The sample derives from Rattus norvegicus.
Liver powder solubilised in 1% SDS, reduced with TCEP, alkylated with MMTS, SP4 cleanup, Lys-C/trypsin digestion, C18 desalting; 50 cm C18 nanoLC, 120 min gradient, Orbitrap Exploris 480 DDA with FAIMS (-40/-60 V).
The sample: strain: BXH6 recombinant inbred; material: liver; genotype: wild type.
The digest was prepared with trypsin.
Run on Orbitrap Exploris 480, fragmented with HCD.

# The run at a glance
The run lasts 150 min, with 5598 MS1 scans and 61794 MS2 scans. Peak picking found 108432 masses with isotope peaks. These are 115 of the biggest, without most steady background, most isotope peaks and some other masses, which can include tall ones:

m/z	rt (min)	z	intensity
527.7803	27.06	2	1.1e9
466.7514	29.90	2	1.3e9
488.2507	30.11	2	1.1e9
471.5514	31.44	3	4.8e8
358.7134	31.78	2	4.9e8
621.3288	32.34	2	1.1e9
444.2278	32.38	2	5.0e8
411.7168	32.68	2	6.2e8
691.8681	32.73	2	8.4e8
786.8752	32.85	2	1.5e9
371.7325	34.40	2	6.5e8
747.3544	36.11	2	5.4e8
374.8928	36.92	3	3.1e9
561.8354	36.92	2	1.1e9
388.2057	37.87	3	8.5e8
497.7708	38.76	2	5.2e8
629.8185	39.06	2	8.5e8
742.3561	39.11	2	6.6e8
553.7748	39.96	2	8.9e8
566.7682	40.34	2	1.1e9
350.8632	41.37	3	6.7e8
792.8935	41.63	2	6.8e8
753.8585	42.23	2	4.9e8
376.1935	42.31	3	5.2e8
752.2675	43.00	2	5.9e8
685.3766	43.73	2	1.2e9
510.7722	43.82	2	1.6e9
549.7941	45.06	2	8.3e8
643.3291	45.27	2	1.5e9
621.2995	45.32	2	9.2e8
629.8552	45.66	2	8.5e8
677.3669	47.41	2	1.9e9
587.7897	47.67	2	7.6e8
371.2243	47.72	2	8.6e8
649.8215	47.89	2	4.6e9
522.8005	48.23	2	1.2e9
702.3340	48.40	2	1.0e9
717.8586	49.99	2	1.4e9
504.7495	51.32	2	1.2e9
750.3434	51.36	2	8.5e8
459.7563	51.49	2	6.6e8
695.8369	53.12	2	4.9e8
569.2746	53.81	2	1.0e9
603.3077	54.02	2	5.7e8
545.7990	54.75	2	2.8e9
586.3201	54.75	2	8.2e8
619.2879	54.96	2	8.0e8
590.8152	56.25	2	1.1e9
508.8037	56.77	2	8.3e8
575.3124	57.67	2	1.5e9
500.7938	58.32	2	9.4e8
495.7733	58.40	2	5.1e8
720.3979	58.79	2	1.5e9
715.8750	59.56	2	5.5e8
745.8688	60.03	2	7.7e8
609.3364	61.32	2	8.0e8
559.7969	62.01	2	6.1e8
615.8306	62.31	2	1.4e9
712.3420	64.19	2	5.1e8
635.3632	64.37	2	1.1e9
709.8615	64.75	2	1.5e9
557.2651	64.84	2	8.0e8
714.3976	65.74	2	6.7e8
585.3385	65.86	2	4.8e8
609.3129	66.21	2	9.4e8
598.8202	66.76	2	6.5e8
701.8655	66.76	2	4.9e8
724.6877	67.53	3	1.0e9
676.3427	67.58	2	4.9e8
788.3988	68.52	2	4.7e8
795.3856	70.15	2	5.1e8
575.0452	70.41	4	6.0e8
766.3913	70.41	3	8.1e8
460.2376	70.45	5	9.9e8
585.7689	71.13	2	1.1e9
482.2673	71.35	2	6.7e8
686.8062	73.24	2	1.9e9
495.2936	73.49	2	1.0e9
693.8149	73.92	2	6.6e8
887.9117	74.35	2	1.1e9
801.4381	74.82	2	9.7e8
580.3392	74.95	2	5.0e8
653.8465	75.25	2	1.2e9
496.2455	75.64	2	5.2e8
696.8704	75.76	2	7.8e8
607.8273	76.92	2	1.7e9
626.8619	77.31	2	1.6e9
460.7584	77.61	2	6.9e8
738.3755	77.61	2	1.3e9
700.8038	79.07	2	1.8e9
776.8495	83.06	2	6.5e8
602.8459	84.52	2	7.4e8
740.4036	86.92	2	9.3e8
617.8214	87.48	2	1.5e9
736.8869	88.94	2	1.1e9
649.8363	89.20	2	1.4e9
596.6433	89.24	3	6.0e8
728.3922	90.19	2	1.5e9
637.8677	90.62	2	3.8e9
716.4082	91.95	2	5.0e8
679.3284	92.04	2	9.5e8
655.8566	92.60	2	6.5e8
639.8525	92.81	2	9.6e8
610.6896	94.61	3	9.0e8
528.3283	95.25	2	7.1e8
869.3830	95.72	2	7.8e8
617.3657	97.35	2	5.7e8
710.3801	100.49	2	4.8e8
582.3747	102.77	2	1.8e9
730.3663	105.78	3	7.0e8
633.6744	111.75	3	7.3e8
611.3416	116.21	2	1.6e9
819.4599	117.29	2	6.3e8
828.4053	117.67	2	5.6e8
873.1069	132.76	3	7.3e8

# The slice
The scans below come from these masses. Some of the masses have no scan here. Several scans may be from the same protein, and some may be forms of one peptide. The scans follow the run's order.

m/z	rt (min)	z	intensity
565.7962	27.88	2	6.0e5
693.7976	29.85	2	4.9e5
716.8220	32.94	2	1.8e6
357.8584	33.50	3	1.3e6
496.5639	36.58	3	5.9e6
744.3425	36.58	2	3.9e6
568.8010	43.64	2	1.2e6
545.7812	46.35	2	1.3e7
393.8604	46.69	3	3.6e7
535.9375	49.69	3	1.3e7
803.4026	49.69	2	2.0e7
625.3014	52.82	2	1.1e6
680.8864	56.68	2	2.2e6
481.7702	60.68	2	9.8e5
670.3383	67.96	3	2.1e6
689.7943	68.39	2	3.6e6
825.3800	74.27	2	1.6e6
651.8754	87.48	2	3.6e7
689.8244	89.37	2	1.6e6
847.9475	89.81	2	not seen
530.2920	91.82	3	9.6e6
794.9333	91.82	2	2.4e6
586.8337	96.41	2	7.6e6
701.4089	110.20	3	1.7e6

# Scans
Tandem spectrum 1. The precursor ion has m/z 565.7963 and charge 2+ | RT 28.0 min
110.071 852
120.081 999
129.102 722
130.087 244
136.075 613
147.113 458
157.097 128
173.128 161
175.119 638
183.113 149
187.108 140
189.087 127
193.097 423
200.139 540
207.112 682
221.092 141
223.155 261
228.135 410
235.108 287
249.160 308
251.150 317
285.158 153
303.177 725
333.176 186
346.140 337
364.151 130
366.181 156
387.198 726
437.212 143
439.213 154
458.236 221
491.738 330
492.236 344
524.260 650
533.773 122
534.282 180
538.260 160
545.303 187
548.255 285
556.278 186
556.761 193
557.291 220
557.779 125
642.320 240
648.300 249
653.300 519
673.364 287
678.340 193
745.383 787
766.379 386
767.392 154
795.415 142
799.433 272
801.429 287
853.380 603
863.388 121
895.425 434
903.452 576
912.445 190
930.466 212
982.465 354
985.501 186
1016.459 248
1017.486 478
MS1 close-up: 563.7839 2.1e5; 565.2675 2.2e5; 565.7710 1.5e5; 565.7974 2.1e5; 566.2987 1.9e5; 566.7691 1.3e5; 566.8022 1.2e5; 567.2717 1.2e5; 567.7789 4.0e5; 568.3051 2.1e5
Possible sequences:
#1 LSEQQELQR (confidence 99%)
Annotation:
175.119  y1
303.177  y2
545.303  y4
673.364  y5
801.429  y6
930.466  y7
1017.486  y8
912.445  y7-H2O
183.113  b2-H2O
173.128  a2

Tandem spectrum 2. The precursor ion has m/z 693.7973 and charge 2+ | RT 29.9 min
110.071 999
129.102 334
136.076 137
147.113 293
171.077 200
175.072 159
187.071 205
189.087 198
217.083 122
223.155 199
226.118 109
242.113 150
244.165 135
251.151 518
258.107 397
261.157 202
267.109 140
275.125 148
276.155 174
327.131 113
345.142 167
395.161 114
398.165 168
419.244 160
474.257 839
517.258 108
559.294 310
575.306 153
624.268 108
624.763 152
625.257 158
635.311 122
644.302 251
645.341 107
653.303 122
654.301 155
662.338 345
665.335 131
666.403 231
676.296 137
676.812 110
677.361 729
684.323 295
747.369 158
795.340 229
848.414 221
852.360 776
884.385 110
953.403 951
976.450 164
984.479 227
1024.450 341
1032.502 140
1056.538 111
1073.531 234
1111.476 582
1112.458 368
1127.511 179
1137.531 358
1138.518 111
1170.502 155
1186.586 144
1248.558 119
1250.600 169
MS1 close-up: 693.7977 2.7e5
Possible sequences:
#1 SSTSATGC[Methylthio]ATPTEK (confidence 99%)
Annotation:
147.113  y1
276.155  y2
474.257  y4
575.306  y5
795.340  y7
852.360  y8
953.403  y9
1024.450  y10
1111.476  y11
175.072  b2
129.102  y1-H2O
258.107  b3-H2O
345.142  b4-H2O

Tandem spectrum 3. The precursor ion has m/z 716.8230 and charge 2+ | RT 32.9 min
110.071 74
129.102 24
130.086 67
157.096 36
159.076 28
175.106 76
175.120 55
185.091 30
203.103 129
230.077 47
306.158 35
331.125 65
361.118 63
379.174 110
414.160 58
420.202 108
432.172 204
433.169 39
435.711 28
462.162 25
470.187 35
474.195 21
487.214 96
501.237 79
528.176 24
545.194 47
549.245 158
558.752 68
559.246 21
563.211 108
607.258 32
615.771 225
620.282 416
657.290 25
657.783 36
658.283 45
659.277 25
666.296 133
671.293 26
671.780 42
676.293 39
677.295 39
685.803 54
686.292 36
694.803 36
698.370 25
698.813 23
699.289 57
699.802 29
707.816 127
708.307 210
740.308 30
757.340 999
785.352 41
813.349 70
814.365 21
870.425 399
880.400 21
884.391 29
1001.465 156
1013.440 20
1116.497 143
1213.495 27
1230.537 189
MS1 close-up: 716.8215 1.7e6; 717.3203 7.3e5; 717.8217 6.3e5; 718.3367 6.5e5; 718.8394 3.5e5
Possible sequences:
#1 TTNDMIHAENMR (confidence 99%)
Annotation:
175.120  y1
306.158  y2
420.202  y3
549.245  y4
620.282  y5
757.340  y6
379.174  y6(2+)
870.425  y7
435.711  y7(2+)
1001.465  y8
501.237  y8(2+)
1116.497  y9
558.752  y9(2+)
1230.537  y10
615.771  y10(2+)
666.296  y11(2+)
203.103  b2
432.172  b4
563.211  b5
676.293  b6
813.349  b7
884.391  b8
1013.440  b9
740.308  y6-NH3
607.258  y10-NH3(2+)
657.290  y11-H2O(2+)
657.783  y11-NH3(2+)
185.091  b2-H2O
414.160  b4-H2O
658.283  b6-H2O
659.277  b6-NH3
175.106  a2
707.816  parent-H2O(2+)
708.307  parent-NH3(2+)
230.077  int ND
331.125  int TND
361.118  int NDM
462.162  int TNDM
110.071  imm H

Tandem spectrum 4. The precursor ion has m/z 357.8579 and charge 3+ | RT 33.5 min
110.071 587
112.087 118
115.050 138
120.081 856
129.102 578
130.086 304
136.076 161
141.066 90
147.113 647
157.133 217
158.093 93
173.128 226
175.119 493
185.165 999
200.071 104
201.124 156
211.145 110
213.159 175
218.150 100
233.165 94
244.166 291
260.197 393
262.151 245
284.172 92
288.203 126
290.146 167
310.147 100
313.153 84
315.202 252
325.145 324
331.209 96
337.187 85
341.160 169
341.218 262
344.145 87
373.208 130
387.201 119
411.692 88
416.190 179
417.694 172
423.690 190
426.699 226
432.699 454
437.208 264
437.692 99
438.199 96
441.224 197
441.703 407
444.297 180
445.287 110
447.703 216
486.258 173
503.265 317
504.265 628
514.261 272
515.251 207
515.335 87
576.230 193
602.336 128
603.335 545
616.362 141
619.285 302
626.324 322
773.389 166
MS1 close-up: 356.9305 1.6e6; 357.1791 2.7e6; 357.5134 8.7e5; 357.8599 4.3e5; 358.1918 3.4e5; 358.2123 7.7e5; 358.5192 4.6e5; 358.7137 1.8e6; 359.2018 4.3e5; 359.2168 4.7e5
Possible sequences:
#1 GGALFGGEVHK (confidence 99%)
Annotation:
147.113  y1
284.172  y2
626.324  y6
773.389  y7
387.201  y7(2+)
115.050  b2
503.265  b6
129.102  y1-H2O
130.086  y1-NH3
158.093  a3
110.071  imm H
120.081  imm F

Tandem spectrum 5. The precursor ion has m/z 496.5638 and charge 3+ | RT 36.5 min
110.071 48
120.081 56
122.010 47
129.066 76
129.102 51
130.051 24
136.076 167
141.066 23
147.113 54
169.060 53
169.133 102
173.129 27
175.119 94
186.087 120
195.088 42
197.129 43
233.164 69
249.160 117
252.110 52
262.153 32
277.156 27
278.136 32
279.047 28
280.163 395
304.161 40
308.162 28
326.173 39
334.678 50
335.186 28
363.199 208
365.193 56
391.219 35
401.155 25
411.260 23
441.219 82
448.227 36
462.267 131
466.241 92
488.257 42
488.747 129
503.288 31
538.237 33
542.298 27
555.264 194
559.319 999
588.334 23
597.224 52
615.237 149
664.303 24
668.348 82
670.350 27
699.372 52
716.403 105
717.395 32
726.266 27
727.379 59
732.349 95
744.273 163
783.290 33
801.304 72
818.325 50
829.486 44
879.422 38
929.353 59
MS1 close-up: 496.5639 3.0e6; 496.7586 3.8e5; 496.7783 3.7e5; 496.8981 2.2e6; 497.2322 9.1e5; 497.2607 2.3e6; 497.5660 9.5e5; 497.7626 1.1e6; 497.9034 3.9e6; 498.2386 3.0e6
Possible sequences:
#1 GHGLTC[Methylthio]EGQPVTSR (confidence 99%)
Annotation:
175.119  y1
262.153  y2
363.199  y3
462.267  y4
559.319  y5
280.163  y5(2+)
195.088  b2
252.110  b3
365.193  b4
466.241  b5
615.237  b6
744.273  b7
801.304  b8
401.155  b8(2+)
929.353  b9
542.298  y5-NH3
670.350  y6-NH3
335.186  y6-H2O(2+)
727.379  y7-NH3
448.227  b5-H2O
597.224  b6-H2O
726.266  b7-H2O
783.290  b8-H2O
169.133  int PV-CO
186.087  int GQ
197.129  int PV
279.047  int C[Methylthio]E
110.071  imm H

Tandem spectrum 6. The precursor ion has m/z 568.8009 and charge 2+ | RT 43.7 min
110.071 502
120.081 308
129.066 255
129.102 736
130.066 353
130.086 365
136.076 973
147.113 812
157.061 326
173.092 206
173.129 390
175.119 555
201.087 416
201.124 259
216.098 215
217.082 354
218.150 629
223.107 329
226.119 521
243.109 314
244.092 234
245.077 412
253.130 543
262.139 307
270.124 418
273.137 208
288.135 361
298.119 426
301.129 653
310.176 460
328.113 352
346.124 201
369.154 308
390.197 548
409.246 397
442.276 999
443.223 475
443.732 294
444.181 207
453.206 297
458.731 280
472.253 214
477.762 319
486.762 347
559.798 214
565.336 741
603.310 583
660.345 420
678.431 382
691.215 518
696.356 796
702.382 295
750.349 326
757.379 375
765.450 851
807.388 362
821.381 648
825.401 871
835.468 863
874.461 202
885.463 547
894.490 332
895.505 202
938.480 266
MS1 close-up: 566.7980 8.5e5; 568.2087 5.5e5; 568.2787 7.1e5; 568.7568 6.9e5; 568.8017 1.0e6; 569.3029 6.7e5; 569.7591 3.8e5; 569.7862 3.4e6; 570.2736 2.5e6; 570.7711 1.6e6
Possible sequences:
#1 AGNESLGVVYK (confidence 99%)
Annotation:
147.113  y1
310.176  y2
409.246  y3
565.336  y5
765.450  y7
894.490  y8
129.066  b2
243.109  b3
129.102  y1-H2O
130.086  y1-NH3
559.798  parent-H2O(2+)
136.076  imm Y

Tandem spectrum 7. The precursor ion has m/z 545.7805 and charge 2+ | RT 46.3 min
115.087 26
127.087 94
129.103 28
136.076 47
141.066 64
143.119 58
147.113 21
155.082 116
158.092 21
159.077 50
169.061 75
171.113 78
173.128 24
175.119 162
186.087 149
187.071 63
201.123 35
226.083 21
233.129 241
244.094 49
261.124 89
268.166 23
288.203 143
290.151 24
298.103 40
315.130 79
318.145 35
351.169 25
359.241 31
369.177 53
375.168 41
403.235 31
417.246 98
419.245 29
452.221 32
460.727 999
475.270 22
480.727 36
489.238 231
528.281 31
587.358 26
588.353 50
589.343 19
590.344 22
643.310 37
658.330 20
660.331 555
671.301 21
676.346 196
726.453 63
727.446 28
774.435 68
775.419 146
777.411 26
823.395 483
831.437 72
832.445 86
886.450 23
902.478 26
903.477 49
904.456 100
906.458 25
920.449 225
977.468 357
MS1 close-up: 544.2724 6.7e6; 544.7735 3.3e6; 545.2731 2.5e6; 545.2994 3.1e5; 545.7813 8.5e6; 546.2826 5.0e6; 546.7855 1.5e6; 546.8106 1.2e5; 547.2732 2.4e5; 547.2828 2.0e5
Possible sequences:
#1 LGPYNEELR (confidence 99%)
Annotation:
175.119  y1
288.203  y2
417.246  y3
660.331  y5
823.395  y6
920.449  y7
460.727  y7(2+)
977.468  y8
489.238  y8(2+)
171.113  b2
268.166  b3
158.092  y1-NH3
528.281  y4-H2O
643.310  y5-NH3
480.727  y8-NH3(2+)
143.119  a2
127.087  int GP-CO
155.082  int GP
226.083  int NE-H2O
233.129  int PY-CO
244.094  int NE
261.124  int PY
318.145  int GPY
375.168  int PYN
136.076  imm Y

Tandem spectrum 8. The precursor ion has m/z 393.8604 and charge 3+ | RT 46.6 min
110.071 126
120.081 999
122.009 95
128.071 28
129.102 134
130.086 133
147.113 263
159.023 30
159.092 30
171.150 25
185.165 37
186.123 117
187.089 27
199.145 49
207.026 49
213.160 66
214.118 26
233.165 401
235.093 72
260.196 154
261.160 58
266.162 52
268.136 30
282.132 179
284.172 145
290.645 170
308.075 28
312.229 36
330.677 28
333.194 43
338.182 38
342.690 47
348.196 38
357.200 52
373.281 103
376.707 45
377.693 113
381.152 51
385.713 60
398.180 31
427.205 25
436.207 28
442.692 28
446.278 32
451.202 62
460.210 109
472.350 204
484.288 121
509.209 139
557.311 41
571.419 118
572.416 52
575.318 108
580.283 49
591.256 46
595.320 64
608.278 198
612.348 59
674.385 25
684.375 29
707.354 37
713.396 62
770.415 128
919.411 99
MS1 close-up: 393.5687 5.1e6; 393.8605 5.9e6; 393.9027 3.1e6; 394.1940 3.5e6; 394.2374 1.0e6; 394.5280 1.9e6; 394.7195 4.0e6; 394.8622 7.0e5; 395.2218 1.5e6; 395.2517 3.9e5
Possible sequences:
#1 FIC[Methylthio]GTQSIHK (confidence 99%)
Annotation:
147.113  y1
284.172  y2
484.288  y4
612.348  y5
713.396  y6
357.200  y6(2+)
770.415  y7
385.713  y7(2+)
919.411  y8
460.210  y8(2+)
261.160  b2
129.102  y1-H2O
130.086  y1-NH3
266.162  y2-H2O
595.320  y5-NH3
348.196  y6-H2O(2+)
376.707  y7-H2O(2+)
451.202  y8-H2O(2+)
233.165  a2
207.026  int C[Methylthio]G
308.075  int C[Methylthio]GT
338.182  int SIH
110.071  imm H
120.081  imm F
Probably co-isolated: AGHDQVVVLLK/3 at m/z 393.57, with y2 260.196, y3 373.281, b4 381.152, y4 472.350, b5 509.209, y5 571.419, b6 608.278

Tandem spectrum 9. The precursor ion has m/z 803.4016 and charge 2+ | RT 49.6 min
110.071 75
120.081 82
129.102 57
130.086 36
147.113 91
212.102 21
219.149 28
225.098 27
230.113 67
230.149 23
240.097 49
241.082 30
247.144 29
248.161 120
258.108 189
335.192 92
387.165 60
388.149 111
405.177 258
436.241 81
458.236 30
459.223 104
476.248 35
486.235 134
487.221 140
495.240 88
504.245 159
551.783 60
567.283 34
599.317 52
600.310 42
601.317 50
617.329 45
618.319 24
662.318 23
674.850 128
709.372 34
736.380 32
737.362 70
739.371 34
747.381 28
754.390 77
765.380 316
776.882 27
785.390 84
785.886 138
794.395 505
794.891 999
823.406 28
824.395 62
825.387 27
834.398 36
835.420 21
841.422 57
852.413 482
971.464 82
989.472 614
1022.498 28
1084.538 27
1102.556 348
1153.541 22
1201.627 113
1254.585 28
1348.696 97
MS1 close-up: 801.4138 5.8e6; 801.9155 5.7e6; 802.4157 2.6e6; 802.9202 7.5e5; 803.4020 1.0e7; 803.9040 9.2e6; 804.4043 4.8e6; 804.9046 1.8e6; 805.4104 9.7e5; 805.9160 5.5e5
Possible sequences:
#1 QEFVIHSPTMTSTK (confidence 99%)
Annotation:
147.113  y1
248.161  y2
335.192  y3
436.241  y4
567.283  y5
765.380  y7
852.413  y8
989.472  y9
495.240  y9(2+)
1102.556  y10
551.783  y10(2+)
1201.627  y11
601.317  y11(2+)
1348.696  y12
674.850  y12(2+)
739.371  y13(2+)
258.108  b2
405.177  b3
504.245  b4
617.329  b5
754.390  b6
841.422  b7
129.102  y1-H2O
130.086  y1-NH3
230.149  y2-H2O
834.398  y8-H2O
971.464  y9-H2O
1084.538  y10-H2O
240.097  b2-H2O
241.082  b2-NH3
387.165  b3-H2O
388.149  b3-NH3
486.235  b4-H2O
487.221  b4-NH3
599.317  b5-H2O
736.380  b6-H2O
737.362  b6-NH3
823.406  b7-H2O
824.395  b7-NH3
1022.498  b9-NH3
1153.541  b10-NH3
1254.585  b11-NH3
230.113  a2
476.248  a4
794.395  parent-H2O(2+)
794.891  parent-NH3(2+)
219.149  int FV-CO
225.098  int HS
247.144  int FV
110.071  imm H
120.081  imm F

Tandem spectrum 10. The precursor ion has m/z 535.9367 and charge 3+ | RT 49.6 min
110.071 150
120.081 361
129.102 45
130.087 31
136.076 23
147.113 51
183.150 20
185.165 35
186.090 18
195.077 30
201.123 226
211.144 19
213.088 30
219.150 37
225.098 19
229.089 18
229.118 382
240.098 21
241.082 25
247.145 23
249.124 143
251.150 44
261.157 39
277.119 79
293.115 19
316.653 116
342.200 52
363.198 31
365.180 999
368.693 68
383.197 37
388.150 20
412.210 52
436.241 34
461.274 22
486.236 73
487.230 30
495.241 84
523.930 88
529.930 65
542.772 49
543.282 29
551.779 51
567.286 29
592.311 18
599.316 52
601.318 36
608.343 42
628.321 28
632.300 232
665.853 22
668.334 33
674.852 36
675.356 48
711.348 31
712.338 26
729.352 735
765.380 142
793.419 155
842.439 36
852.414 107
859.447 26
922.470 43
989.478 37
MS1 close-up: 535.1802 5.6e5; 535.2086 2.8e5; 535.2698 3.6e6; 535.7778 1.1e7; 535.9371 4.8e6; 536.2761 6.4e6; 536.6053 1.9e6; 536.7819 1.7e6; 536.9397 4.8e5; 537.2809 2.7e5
Same neutral mass as scan 9, at another charge and at about the same time. Shared peaks include scan 9's y5, y7, y8, y9, y9(2+), y10(2+), y11(2+) and y12(2+).
Possible sequences:
#1 QEFVIHSPTMTSTK (confidence 99%)
Annotation:
147.113  y1
436.241  y4
567.286  y5
668.334  y6
765.380  y7
383.197  y7(2+)
852.414  y8
989.478  y9
495.241  y9(2+)
551.779  y10(2+)
601.318  y11(2+)
674.852  y12(2+)
129.102  y1-H2O
130.087  y1-NH3
542.772  y10-H2O(2+)
592.311  y11-H2O(2+)
665.853  y12-H2O(2+)
240.098  b2-H2O
241.082  b2-NH3
388.150  b3-NH3
486.236  b4-H2O
599.316  b5-H2O
368.693  b6-H2O(2+)
412.210  b7-H2O(2+)
529.930  parent-H2O(3+)
110.071  imm H
120.081  imm F
675.356  y12(2+) iso1

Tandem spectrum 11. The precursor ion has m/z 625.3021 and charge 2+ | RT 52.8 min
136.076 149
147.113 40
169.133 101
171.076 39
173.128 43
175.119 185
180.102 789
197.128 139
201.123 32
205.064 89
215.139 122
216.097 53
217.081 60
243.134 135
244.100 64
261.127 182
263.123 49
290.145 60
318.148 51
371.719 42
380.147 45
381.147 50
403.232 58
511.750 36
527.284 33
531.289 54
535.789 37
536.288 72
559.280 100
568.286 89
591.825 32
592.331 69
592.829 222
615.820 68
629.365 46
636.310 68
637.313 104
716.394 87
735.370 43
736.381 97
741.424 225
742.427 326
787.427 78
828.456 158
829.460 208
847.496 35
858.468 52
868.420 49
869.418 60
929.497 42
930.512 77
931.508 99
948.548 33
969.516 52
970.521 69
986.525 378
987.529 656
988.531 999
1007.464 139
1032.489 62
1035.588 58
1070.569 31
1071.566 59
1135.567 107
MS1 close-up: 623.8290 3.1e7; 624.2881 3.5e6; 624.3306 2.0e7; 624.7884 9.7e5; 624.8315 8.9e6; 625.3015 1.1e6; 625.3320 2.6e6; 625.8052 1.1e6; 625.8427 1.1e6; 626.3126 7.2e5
Possible sequences:
#1 LEC[Methylthio]AASGPQSLK (confidence 90%)
Annotation:
147.113  y1
629.365  y6
716.394  y7
787.427  y8
858.468  y9
1007.464  y10
243.134  b2
215.139  a2
Probably co-isolated: IM[Oxidation]GTSPLQIDR/2 at m/z 623.83, with y1 175.119, b2 261.127, y2 290.145, b3 318.148, y3 403.232, y4 531.289, y6 741.424, y7 828.456, y9 986.525

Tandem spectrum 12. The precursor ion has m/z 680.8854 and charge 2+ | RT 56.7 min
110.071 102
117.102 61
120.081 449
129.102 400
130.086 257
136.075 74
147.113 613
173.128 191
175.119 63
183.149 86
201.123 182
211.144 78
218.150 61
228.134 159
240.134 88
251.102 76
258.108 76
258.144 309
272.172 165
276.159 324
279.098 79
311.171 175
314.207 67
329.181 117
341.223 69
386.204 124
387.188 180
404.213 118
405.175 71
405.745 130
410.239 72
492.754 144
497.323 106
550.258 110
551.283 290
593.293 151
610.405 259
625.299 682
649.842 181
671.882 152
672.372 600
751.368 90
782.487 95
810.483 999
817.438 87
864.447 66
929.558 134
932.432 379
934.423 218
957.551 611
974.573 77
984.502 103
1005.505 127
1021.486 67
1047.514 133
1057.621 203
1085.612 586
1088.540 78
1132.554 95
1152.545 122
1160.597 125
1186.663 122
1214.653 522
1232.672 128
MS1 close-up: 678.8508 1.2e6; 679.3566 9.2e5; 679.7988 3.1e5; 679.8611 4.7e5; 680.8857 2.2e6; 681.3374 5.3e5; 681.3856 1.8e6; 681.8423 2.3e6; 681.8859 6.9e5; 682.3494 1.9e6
Possible sequences:
#1 RLQVLAEFQEK (confidence 99%)
Annotation:
147.113  y1
276.159  y2
404.213  y3
551.283  y4
751.368  y6
864.447  y7
497.323  b4
610.405  b5
341.223  b6(2+)
810.483  b7
405.745  b7(2+)
957.551  b8
1085.612  b9
1214.653  b10
129.102  y1-H2O
130.086  y1-NH3
258.144  y2-H2O
386.204  y3-H2O
387.188  y3-NH3
782.487  a7
929.558  a8
1057.621  a9
1186.663  a10
671.882  parent-H2O(2+)
672.372  parent-NH3(2+)
228.134  int QV
258.108  int QE
405.175  int EFQ
120.081  imm F

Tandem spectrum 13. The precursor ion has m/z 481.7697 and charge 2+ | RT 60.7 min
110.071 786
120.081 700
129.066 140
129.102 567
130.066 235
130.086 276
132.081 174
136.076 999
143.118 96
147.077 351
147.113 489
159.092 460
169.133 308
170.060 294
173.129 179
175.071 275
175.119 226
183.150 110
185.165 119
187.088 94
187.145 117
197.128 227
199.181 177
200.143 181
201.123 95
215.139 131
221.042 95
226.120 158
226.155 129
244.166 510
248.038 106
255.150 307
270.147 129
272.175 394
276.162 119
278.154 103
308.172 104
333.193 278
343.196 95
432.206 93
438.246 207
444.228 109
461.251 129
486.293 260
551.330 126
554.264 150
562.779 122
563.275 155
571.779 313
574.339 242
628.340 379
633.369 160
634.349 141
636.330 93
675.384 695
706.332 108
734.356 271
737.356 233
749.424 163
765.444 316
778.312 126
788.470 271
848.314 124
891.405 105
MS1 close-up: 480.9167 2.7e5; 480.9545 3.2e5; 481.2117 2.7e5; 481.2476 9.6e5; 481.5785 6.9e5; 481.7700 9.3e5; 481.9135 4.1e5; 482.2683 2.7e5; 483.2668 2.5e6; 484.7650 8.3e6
Possible sequences:
#1 SSLTLQWK (confidence 99%)
Annotation:
147.113  y1
333.193  y2
461.251  y3
574.339  y4
675.384  y5
788.470  y6
175.071  b2
129.102  y1-H2O
130.086  y1-NH3
444.228  y3-NH3
270.147  b3-H2O
147.077  a2
343.196  int TLQ
159.092  imm W

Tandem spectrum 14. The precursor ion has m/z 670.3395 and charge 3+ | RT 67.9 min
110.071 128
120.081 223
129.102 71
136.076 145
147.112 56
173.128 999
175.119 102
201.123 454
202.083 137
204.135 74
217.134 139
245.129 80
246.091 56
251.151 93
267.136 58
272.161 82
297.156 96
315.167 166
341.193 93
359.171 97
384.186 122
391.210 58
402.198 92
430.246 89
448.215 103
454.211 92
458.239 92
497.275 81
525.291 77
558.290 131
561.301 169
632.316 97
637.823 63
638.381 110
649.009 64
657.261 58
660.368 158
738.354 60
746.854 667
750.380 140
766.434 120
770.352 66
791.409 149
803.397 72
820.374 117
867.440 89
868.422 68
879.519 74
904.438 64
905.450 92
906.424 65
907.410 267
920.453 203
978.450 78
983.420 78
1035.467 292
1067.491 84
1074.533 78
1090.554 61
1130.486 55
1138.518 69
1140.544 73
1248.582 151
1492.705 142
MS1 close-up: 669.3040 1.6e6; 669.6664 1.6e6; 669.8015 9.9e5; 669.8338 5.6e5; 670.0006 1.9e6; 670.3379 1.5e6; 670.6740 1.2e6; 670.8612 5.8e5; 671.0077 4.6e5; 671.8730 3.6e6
Possible sequences:
#1 M[Oxidation]GLEHIDNGFLQLNHVR (confidence 90%)
Annotation:
175.119  y1
525.291  y4
638.381  y5
766.434  y6
879.519  y7
983.420  b9
1130.486  b10
868.422  b15(2+)
649.009  parent-CH4SO(3+)
110.071  imm H
120.081  imm F

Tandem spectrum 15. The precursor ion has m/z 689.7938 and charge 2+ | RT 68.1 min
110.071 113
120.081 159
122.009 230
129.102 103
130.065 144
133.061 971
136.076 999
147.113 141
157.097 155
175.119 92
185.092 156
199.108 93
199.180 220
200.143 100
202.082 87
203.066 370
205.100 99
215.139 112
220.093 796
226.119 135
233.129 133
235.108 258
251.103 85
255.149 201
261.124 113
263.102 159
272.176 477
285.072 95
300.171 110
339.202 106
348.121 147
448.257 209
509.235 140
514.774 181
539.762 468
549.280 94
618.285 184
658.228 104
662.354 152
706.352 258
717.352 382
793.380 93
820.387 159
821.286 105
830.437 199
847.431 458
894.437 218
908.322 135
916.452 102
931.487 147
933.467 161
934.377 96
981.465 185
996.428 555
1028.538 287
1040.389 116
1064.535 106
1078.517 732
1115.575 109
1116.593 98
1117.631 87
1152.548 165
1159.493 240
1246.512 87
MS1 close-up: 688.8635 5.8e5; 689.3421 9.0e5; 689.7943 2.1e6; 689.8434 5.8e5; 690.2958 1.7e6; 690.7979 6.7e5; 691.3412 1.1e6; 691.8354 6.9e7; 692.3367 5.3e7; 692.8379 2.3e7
Possible sequences:
#1 LPQPPEGQC[Methylthio]YSN (confidence 99%)
Annotation:
133.061  y1
220.093  y2
1040.389  y9
339.202  b3
662.354  b6
847.431  b8
996.428  b9
1159.493  b10
1246.512  b11
202.082  y2-H2O
203.066  y2-NH3
509.235  int PPEGQ
658.228  int PPEGQC[Methylthio]
136.076  imm Y
Probably co-isolated: DFSPTIVEDQAR/2 at m/z 689.34, with y1 175.119, b2 263.102, y5 618.285, y6 717.352, y7 830.437, y8 931.487, y9 1028.538, y10 1115.575

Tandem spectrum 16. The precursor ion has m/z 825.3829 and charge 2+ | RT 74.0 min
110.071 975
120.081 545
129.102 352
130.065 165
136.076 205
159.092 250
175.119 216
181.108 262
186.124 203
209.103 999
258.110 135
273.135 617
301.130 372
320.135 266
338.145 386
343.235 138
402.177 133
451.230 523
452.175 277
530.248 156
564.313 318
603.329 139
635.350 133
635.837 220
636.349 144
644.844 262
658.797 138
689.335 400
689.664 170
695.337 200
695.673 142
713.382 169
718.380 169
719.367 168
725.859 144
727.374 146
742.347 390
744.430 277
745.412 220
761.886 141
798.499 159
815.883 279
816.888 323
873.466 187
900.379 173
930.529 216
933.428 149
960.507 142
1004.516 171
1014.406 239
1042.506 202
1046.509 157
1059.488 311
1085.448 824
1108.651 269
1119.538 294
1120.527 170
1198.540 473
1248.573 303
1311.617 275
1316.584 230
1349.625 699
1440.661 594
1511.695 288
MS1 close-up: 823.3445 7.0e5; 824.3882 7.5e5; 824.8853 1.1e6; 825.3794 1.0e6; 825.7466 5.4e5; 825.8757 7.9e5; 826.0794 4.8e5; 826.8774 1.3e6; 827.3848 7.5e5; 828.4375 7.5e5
Possible sequences:
#1 NWTEDMEGGISSPVK (confidence 98%)
Annotation:
343.235  y3
744.430  y8
873.466  y9
1004.516  y10
1119.538  y11
1248.573  y12
1349.625  y13
301.130  b2
402.177  b3
129.102  y1-H2O
273.135  a2
159.092  imm W
Probably co-isolated: HAELIANSFVDQC[Methylthio]R/2 at m/z 824.88, with y1 175.119, b2 209.103, b3 338.145, b4 451.230, y3 452.175, b5 564.313, b6 635.350, y8 1014.406, y9 1085.448, y10 1198.540, y11 1311.617, y12 1440.661, y13 1511.695

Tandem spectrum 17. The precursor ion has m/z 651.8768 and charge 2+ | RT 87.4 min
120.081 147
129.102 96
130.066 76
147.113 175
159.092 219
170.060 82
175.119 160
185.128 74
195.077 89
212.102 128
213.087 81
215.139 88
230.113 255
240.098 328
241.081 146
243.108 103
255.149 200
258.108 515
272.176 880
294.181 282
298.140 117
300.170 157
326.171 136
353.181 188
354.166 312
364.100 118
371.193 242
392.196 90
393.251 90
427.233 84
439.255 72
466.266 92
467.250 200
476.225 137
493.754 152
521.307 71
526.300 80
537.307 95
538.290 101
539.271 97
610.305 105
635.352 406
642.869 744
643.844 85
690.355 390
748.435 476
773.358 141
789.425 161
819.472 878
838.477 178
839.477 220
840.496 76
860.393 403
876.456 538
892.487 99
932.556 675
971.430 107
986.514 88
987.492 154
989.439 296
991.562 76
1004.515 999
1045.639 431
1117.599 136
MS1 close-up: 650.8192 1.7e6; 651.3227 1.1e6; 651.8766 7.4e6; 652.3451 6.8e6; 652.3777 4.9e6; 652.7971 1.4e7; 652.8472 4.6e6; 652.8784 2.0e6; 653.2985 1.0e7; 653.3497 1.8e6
Possible sequences:
#1 QEILAINQVFK (confidence 99%)
Annotation:
147.113  y1
294.181  y2
393.251  y3
521.307  y4
635.352  y5
748.435  y6
819.472  y7
932.556  y8
1045.639  y9
258.108  b2
371.193  b3
129.102  y1-H2O
240.098  b2-H2O
241.081  b2-NH3
353.181  b3-H2O
354.166  b3-NH3
466.266  b4-H2O
467.250  b4-NH3
537.307  b5-H2O
538.290  b5-NH3
892.487  b8-H2O
991.562  b9-H2O
230.113  a2
642.869  parent-H2O(2+)
185.128  int LA
243.108  int NQ
427.233  int AINQ
120.081  imm F

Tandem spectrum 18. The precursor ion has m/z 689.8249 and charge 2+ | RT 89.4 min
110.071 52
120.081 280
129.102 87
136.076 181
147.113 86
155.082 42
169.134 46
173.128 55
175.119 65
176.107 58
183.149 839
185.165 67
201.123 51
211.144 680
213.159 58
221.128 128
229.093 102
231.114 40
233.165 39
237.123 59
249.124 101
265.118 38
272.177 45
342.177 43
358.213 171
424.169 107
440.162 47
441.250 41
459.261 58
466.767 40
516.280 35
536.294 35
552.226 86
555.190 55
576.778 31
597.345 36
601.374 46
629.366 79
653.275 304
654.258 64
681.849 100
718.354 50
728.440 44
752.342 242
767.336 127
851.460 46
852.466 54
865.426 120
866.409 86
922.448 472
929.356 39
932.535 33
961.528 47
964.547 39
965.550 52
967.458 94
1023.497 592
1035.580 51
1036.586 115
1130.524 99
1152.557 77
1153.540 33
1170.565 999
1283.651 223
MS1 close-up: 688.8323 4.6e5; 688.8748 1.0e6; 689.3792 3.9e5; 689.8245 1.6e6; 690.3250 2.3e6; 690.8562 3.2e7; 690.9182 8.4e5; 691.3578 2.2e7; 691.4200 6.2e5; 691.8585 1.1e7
Possible sequences:
#1 FTYTVLVDGC[Methylthio]SK (confidence 99%)
Annotation:
147.113  y1
440.162  y4
555.190  y5
654.258  y6
767.336  y7
866.409  y8
967.458  y9
1130.524  y10
249.124  b2
129.102  y1-H2O
231.114  b2-H2O
221.128  a2
120.081  imm F
136.076  imm Y

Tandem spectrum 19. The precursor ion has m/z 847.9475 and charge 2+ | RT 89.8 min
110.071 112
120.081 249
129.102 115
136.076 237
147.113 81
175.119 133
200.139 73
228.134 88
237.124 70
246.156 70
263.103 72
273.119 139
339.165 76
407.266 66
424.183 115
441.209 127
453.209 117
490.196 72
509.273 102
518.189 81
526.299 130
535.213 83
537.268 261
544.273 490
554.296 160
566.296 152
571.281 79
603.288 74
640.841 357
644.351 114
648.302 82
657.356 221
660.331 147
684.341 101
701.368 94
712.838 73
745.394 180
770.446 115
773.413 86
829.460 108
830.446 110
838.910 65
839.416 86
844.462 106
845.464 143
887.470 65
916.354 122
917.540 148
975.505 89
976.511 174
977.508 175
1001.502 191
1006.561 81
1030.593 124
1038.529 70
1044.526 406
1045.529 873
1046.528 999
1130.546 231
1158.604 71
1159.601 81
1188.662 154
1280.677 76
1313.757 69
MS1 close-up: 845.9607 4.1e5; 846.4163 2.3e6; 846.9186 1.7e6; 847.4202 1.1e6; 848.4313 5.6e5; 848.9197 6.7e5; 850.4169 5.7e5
Possible sequences:
#1 YTGNASALFILPDQGK (confidence 90%)
Annotation:
147.113  y1
544.273  y5
657.356  y6
770.446  y7
1030.593  y9
1188.662  y11
1038.529  b10
129.102  y1-H2O
490.196  b5-NH3
237.124  a2
120.081  imm F
136.076  imm Y

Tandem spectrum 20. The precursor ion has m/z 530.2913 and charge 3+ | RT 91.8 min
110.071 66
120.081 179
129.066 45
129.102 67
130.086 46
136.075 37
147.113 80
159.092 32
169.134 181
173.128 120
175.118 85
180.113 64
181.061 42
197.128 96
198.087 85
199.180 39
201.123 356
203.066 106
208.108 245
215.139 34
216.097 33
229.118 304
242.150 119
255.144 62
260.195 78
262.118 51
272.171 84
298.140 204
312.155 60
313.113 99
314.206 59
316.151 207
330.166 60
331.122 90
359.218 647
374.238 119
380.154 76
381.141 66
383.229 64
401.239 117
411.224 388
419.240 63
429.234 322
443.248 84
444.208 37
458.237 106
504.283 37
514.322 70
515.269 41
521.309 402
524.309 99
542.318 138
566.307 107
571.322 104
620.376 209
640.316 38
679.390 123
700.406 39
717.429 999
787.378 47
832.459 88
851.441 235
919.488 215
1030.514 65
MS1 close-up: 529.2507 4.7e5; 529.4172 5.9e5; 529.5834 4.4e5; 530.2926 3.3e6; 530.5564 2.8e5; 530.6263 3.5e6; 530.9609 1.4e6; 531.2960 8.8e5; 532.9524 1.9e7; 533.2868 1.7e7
Possible sequences:
#1 VESIIQSDPVFNLK (confidence 99%)
Annotation:
147.113  y1
260.195  y2
374.238  y3
521.309  y4
620.376  y5
717.429  y6
359.218  y6(2+)
832.459  y7
919.488  y8
229.118  b2
316.151  b3
429.234  b4
542.318  b5
129.102  y1-H2O
130.086  y1-NH3
504.283  y4-NH3
700.406  y6-NH3
1030.514  y9-NH3
515.269  y9-H2O(2+)
298.140  b3-H2O
411.224  b4-H2O
524.309  b5-H2O
201.123  a2
401.239  a4
514.322  a5
169.134  int PV-CO
197.128  int PV
198.087  int QS-H2O
203.066  int SD
216.097  int QS
242.150  int IQ
262.118  int FN
312.155  int DPV
313.113  int QSD-H2O
314.206  int SII
330.166  int ESI
331.122  int QSD
443.248  int ESII
444.208  int IQSD
458.237  int PVFN
571.322  int PVFNL
120.081  imm F

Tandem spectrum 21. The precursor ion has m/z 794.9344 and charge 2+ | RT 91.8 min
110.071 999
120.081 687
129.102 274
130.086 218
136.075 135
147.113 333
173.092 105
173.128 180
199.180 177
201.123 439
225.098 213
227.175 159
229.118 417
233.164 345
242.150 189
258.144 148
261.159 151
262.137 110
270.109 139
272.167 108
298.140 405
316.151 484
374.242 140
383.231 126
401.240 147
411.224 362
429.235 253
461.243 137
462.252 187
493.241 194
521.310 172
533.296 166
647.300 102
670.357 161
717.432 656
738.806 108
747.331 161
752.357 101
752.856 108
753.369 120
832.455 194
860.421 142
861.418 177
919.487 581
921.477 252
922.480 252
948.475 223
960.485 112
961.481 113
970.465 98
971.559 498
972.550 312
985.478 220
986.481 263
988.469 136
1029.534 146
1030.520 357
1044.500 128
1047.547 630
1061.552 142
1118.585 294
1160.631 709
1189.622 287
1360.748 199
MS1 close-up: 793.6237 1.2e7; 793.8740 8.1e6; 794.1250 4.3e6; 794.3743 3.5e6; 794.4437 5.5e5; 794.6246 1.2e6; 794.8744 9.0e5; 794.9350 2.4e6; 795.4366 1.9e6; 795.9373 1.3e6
Same neutral mass as scan 20, at another charge and at about the same time. Recurring here: scan 20's b3, b4, y1, y3, y4, y6, y7 and y8.
Possible sequences:
#1 VESIIQSDPVFNLK (confidence 99%)
Annotation:
147.113  y1
374.242  y3
521.310  y4
717.432  y6
832.455  y7
919.487  y8
1047.547  y9
1160.631  y10
1360.748  y12
229.118  b2
316.151  b3
429.235  b4
129.102  y1-H2O
130.086  y1-NH3
1029.534  y9-H2O
1030.520  y9-NH3
298.140  b3-H2O
411.224  b4-H2O
201.123  a2
401.240  a4
199.180  int II-CO
227.175  int II
242.150  int IQ
120.081  imm F

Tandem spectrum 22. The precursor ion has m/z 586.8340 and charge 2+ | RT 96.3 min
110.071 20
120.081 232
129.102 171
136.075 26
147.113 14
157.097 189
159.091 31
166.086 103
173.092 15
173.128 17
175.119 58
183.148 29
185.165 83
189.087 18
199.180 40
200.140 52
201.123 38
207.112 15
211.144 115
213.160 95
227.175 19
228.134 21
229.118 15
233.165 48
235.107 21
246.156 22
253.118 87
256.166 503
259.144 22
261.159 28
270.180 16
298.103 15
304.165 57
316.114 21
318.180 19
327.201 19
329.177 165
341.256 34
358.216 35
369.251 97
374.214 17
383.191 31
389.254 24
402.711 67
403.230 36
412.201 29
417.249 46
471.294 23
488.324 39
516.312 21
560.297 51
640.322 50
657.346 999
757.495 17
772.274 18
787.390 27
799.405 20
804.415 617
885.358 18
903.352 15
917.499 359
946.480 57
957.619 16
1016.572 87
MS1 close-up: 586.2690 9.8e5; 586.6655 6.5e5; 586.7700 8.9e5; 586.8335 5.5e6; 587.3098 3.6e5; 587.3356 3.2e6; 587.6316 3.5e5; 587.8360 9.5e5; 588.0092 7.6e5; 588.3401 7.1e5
Possible sequences:
#1 GVVLFPWQAR (confidence 99%)
Annotation:
175.119  y1
246.156  y2
374.214  y3
560.297  y4
657.346  y5
329.177  y5(2+)
804.415  y6
402.711  y6(2+)
917.499  y7
1016.572  y8
157.097  b2
256.166  b3
369.251  b4
640.322  y5-NH3
787.390  y6-NH3
129.102  a2
341.256  a4
185.165  int VL-CO
213.160  int VL
233.165  int LF-CO
261.159  int LF
412.201  int PWQ
120.081  imm F
159.091  imm W

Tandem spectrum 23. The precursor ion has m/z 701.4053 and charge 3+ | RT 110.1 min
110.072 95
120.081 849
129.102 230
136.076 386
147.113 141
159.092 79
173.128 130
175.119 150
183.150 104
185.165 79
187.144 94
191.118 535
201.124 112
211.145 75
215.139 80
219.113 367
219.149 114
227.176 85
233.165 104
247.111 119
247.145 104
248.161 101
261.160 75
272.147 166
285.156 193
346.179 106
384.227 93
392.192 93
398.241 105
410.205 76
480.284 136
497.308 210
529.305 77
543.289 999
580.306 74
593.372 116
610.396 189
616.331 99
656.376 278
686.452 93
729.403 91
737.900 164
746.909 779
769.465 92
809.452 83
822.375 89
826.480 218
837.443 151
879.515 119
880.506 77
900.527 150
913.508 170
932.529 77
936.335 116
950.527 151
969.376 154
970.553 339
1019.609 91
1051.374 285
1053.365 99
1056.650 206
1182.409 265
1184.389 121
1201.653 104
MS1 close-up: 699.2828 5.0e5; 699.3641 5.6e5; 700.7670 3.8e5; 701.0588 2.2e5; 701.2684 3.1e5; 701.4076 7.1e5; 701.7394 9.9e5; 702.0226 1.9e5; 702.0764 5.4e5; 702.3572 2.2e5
Possible sequences:
#1 IGNLVLPPGASLGSGLIPEAAR (confidence 99%)
Annotation:
175.119  y1
543.289  y5
272.147  y5(2+)
656.376  y6
769.465  y7
826.480  y8
913.508  y9
746.909  y16(2+)
285.156  b3
398.241  b4
497.308  b5
610.396  b6
809.452  y8-NH3
737.900  y16-H2O(2+)
900.527  y19-H2O(2+)
480.284  b5-NH3
593.372  b6-NH3
384.227  int GNLV
410.205  int PPGAS

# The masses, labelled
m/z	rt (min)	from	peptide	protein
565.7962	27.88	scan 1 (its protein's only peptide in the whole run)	LSEQQELQR	Syne1 (rests on one peptide)
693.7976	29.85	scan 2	SSTSATGC[Methylthio]ATPTEK	Nr3c1
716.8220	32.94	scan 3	TTNDMIHAENMR	Msn
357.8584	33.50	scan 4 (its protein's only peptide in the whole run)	GGALFGGEVHK	Tmpo (rests on one peptide)
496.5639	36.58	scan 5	GHGLTC[Methylthio]EGQPVTSR	Fggy
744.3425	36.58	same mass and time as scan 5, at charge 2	GHGLTC[Methylthio]EGQPVTSR	Fggy
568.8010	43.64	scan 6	AGNESLGVVYK	Rnf113a2
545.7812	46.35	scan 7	LGPYNEELR	Tbcb
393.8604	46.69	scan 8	FIC[Methylthio]GTQSIHK	Gcat
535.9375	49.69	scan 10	QEFVIHSPTMTSTK	a variant or close relative of Acox2
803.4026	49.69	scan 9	QEFVIHSPTMTSTK	a variant or close relative of Acox2
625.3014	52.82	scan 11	LEC[Methylthio]AASGPQSLK	Fndc3b
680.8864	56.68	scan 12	RLQVLAEFQEK	Serpina3n
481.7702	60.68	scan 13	SSLTLQWK	Fndc3b
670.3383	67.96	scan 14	M[Oxidation]GLEHIDNGFLQLNHVR	Acox2
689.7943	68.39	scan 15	LPQPPEGQC[Methylthio]YSN	a variant or close relative of Ube2v2
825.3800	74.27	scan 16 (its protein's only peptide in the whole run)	NWTEDMEGGISSPVK	Nfic (rests on one peptide)
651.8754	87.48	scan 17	QEILAINQVFK	Ces2a
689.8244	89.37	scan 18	FTYTVLVDGC[Methylthio]SK	Col1a2
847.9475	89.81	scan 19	YTGNASALFILPDQGK	Serpina3n (or a close relative)
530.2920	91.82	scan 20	VESIIQSDPVFNLK	Acox2
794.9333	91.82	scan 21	VESIIQSDPVFNLK	Acox2
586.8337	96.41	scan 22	GVVLFPWQAR	Poldip2
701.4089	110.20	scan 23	IGNLVLPPGASLGSGLIPEAAR	Fggy

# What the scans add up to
- Scans 5 and 23: 2 peptides of FGGY carbohydrate kinase domain-containing protein (Fggy, F1LSP9). These scans cover residues 254-275 and 306-319 of its 582 residues.
- Scans 9, 10, 14, 20 and 21: 3 peptides of Peroxisomal acyl-coenzyme A oxidase 2 (Acox2, P97562) or of its close relatives.
- Scans 11 and 13: 2 peptides of Fibronectin type III domain containing 3B (Fndc3b, A0ABK0LL52). These scans cover residues 396-403 and 967-978 of its 1207 residues.
- Scans 12 and 19: 2 peptides of Serine protease inhibitor A3N (Serpina3n, P09006). These scans cover residues 144-154 and 266-281 of its 418 residues. 1 of the peptides could also come from a close relative.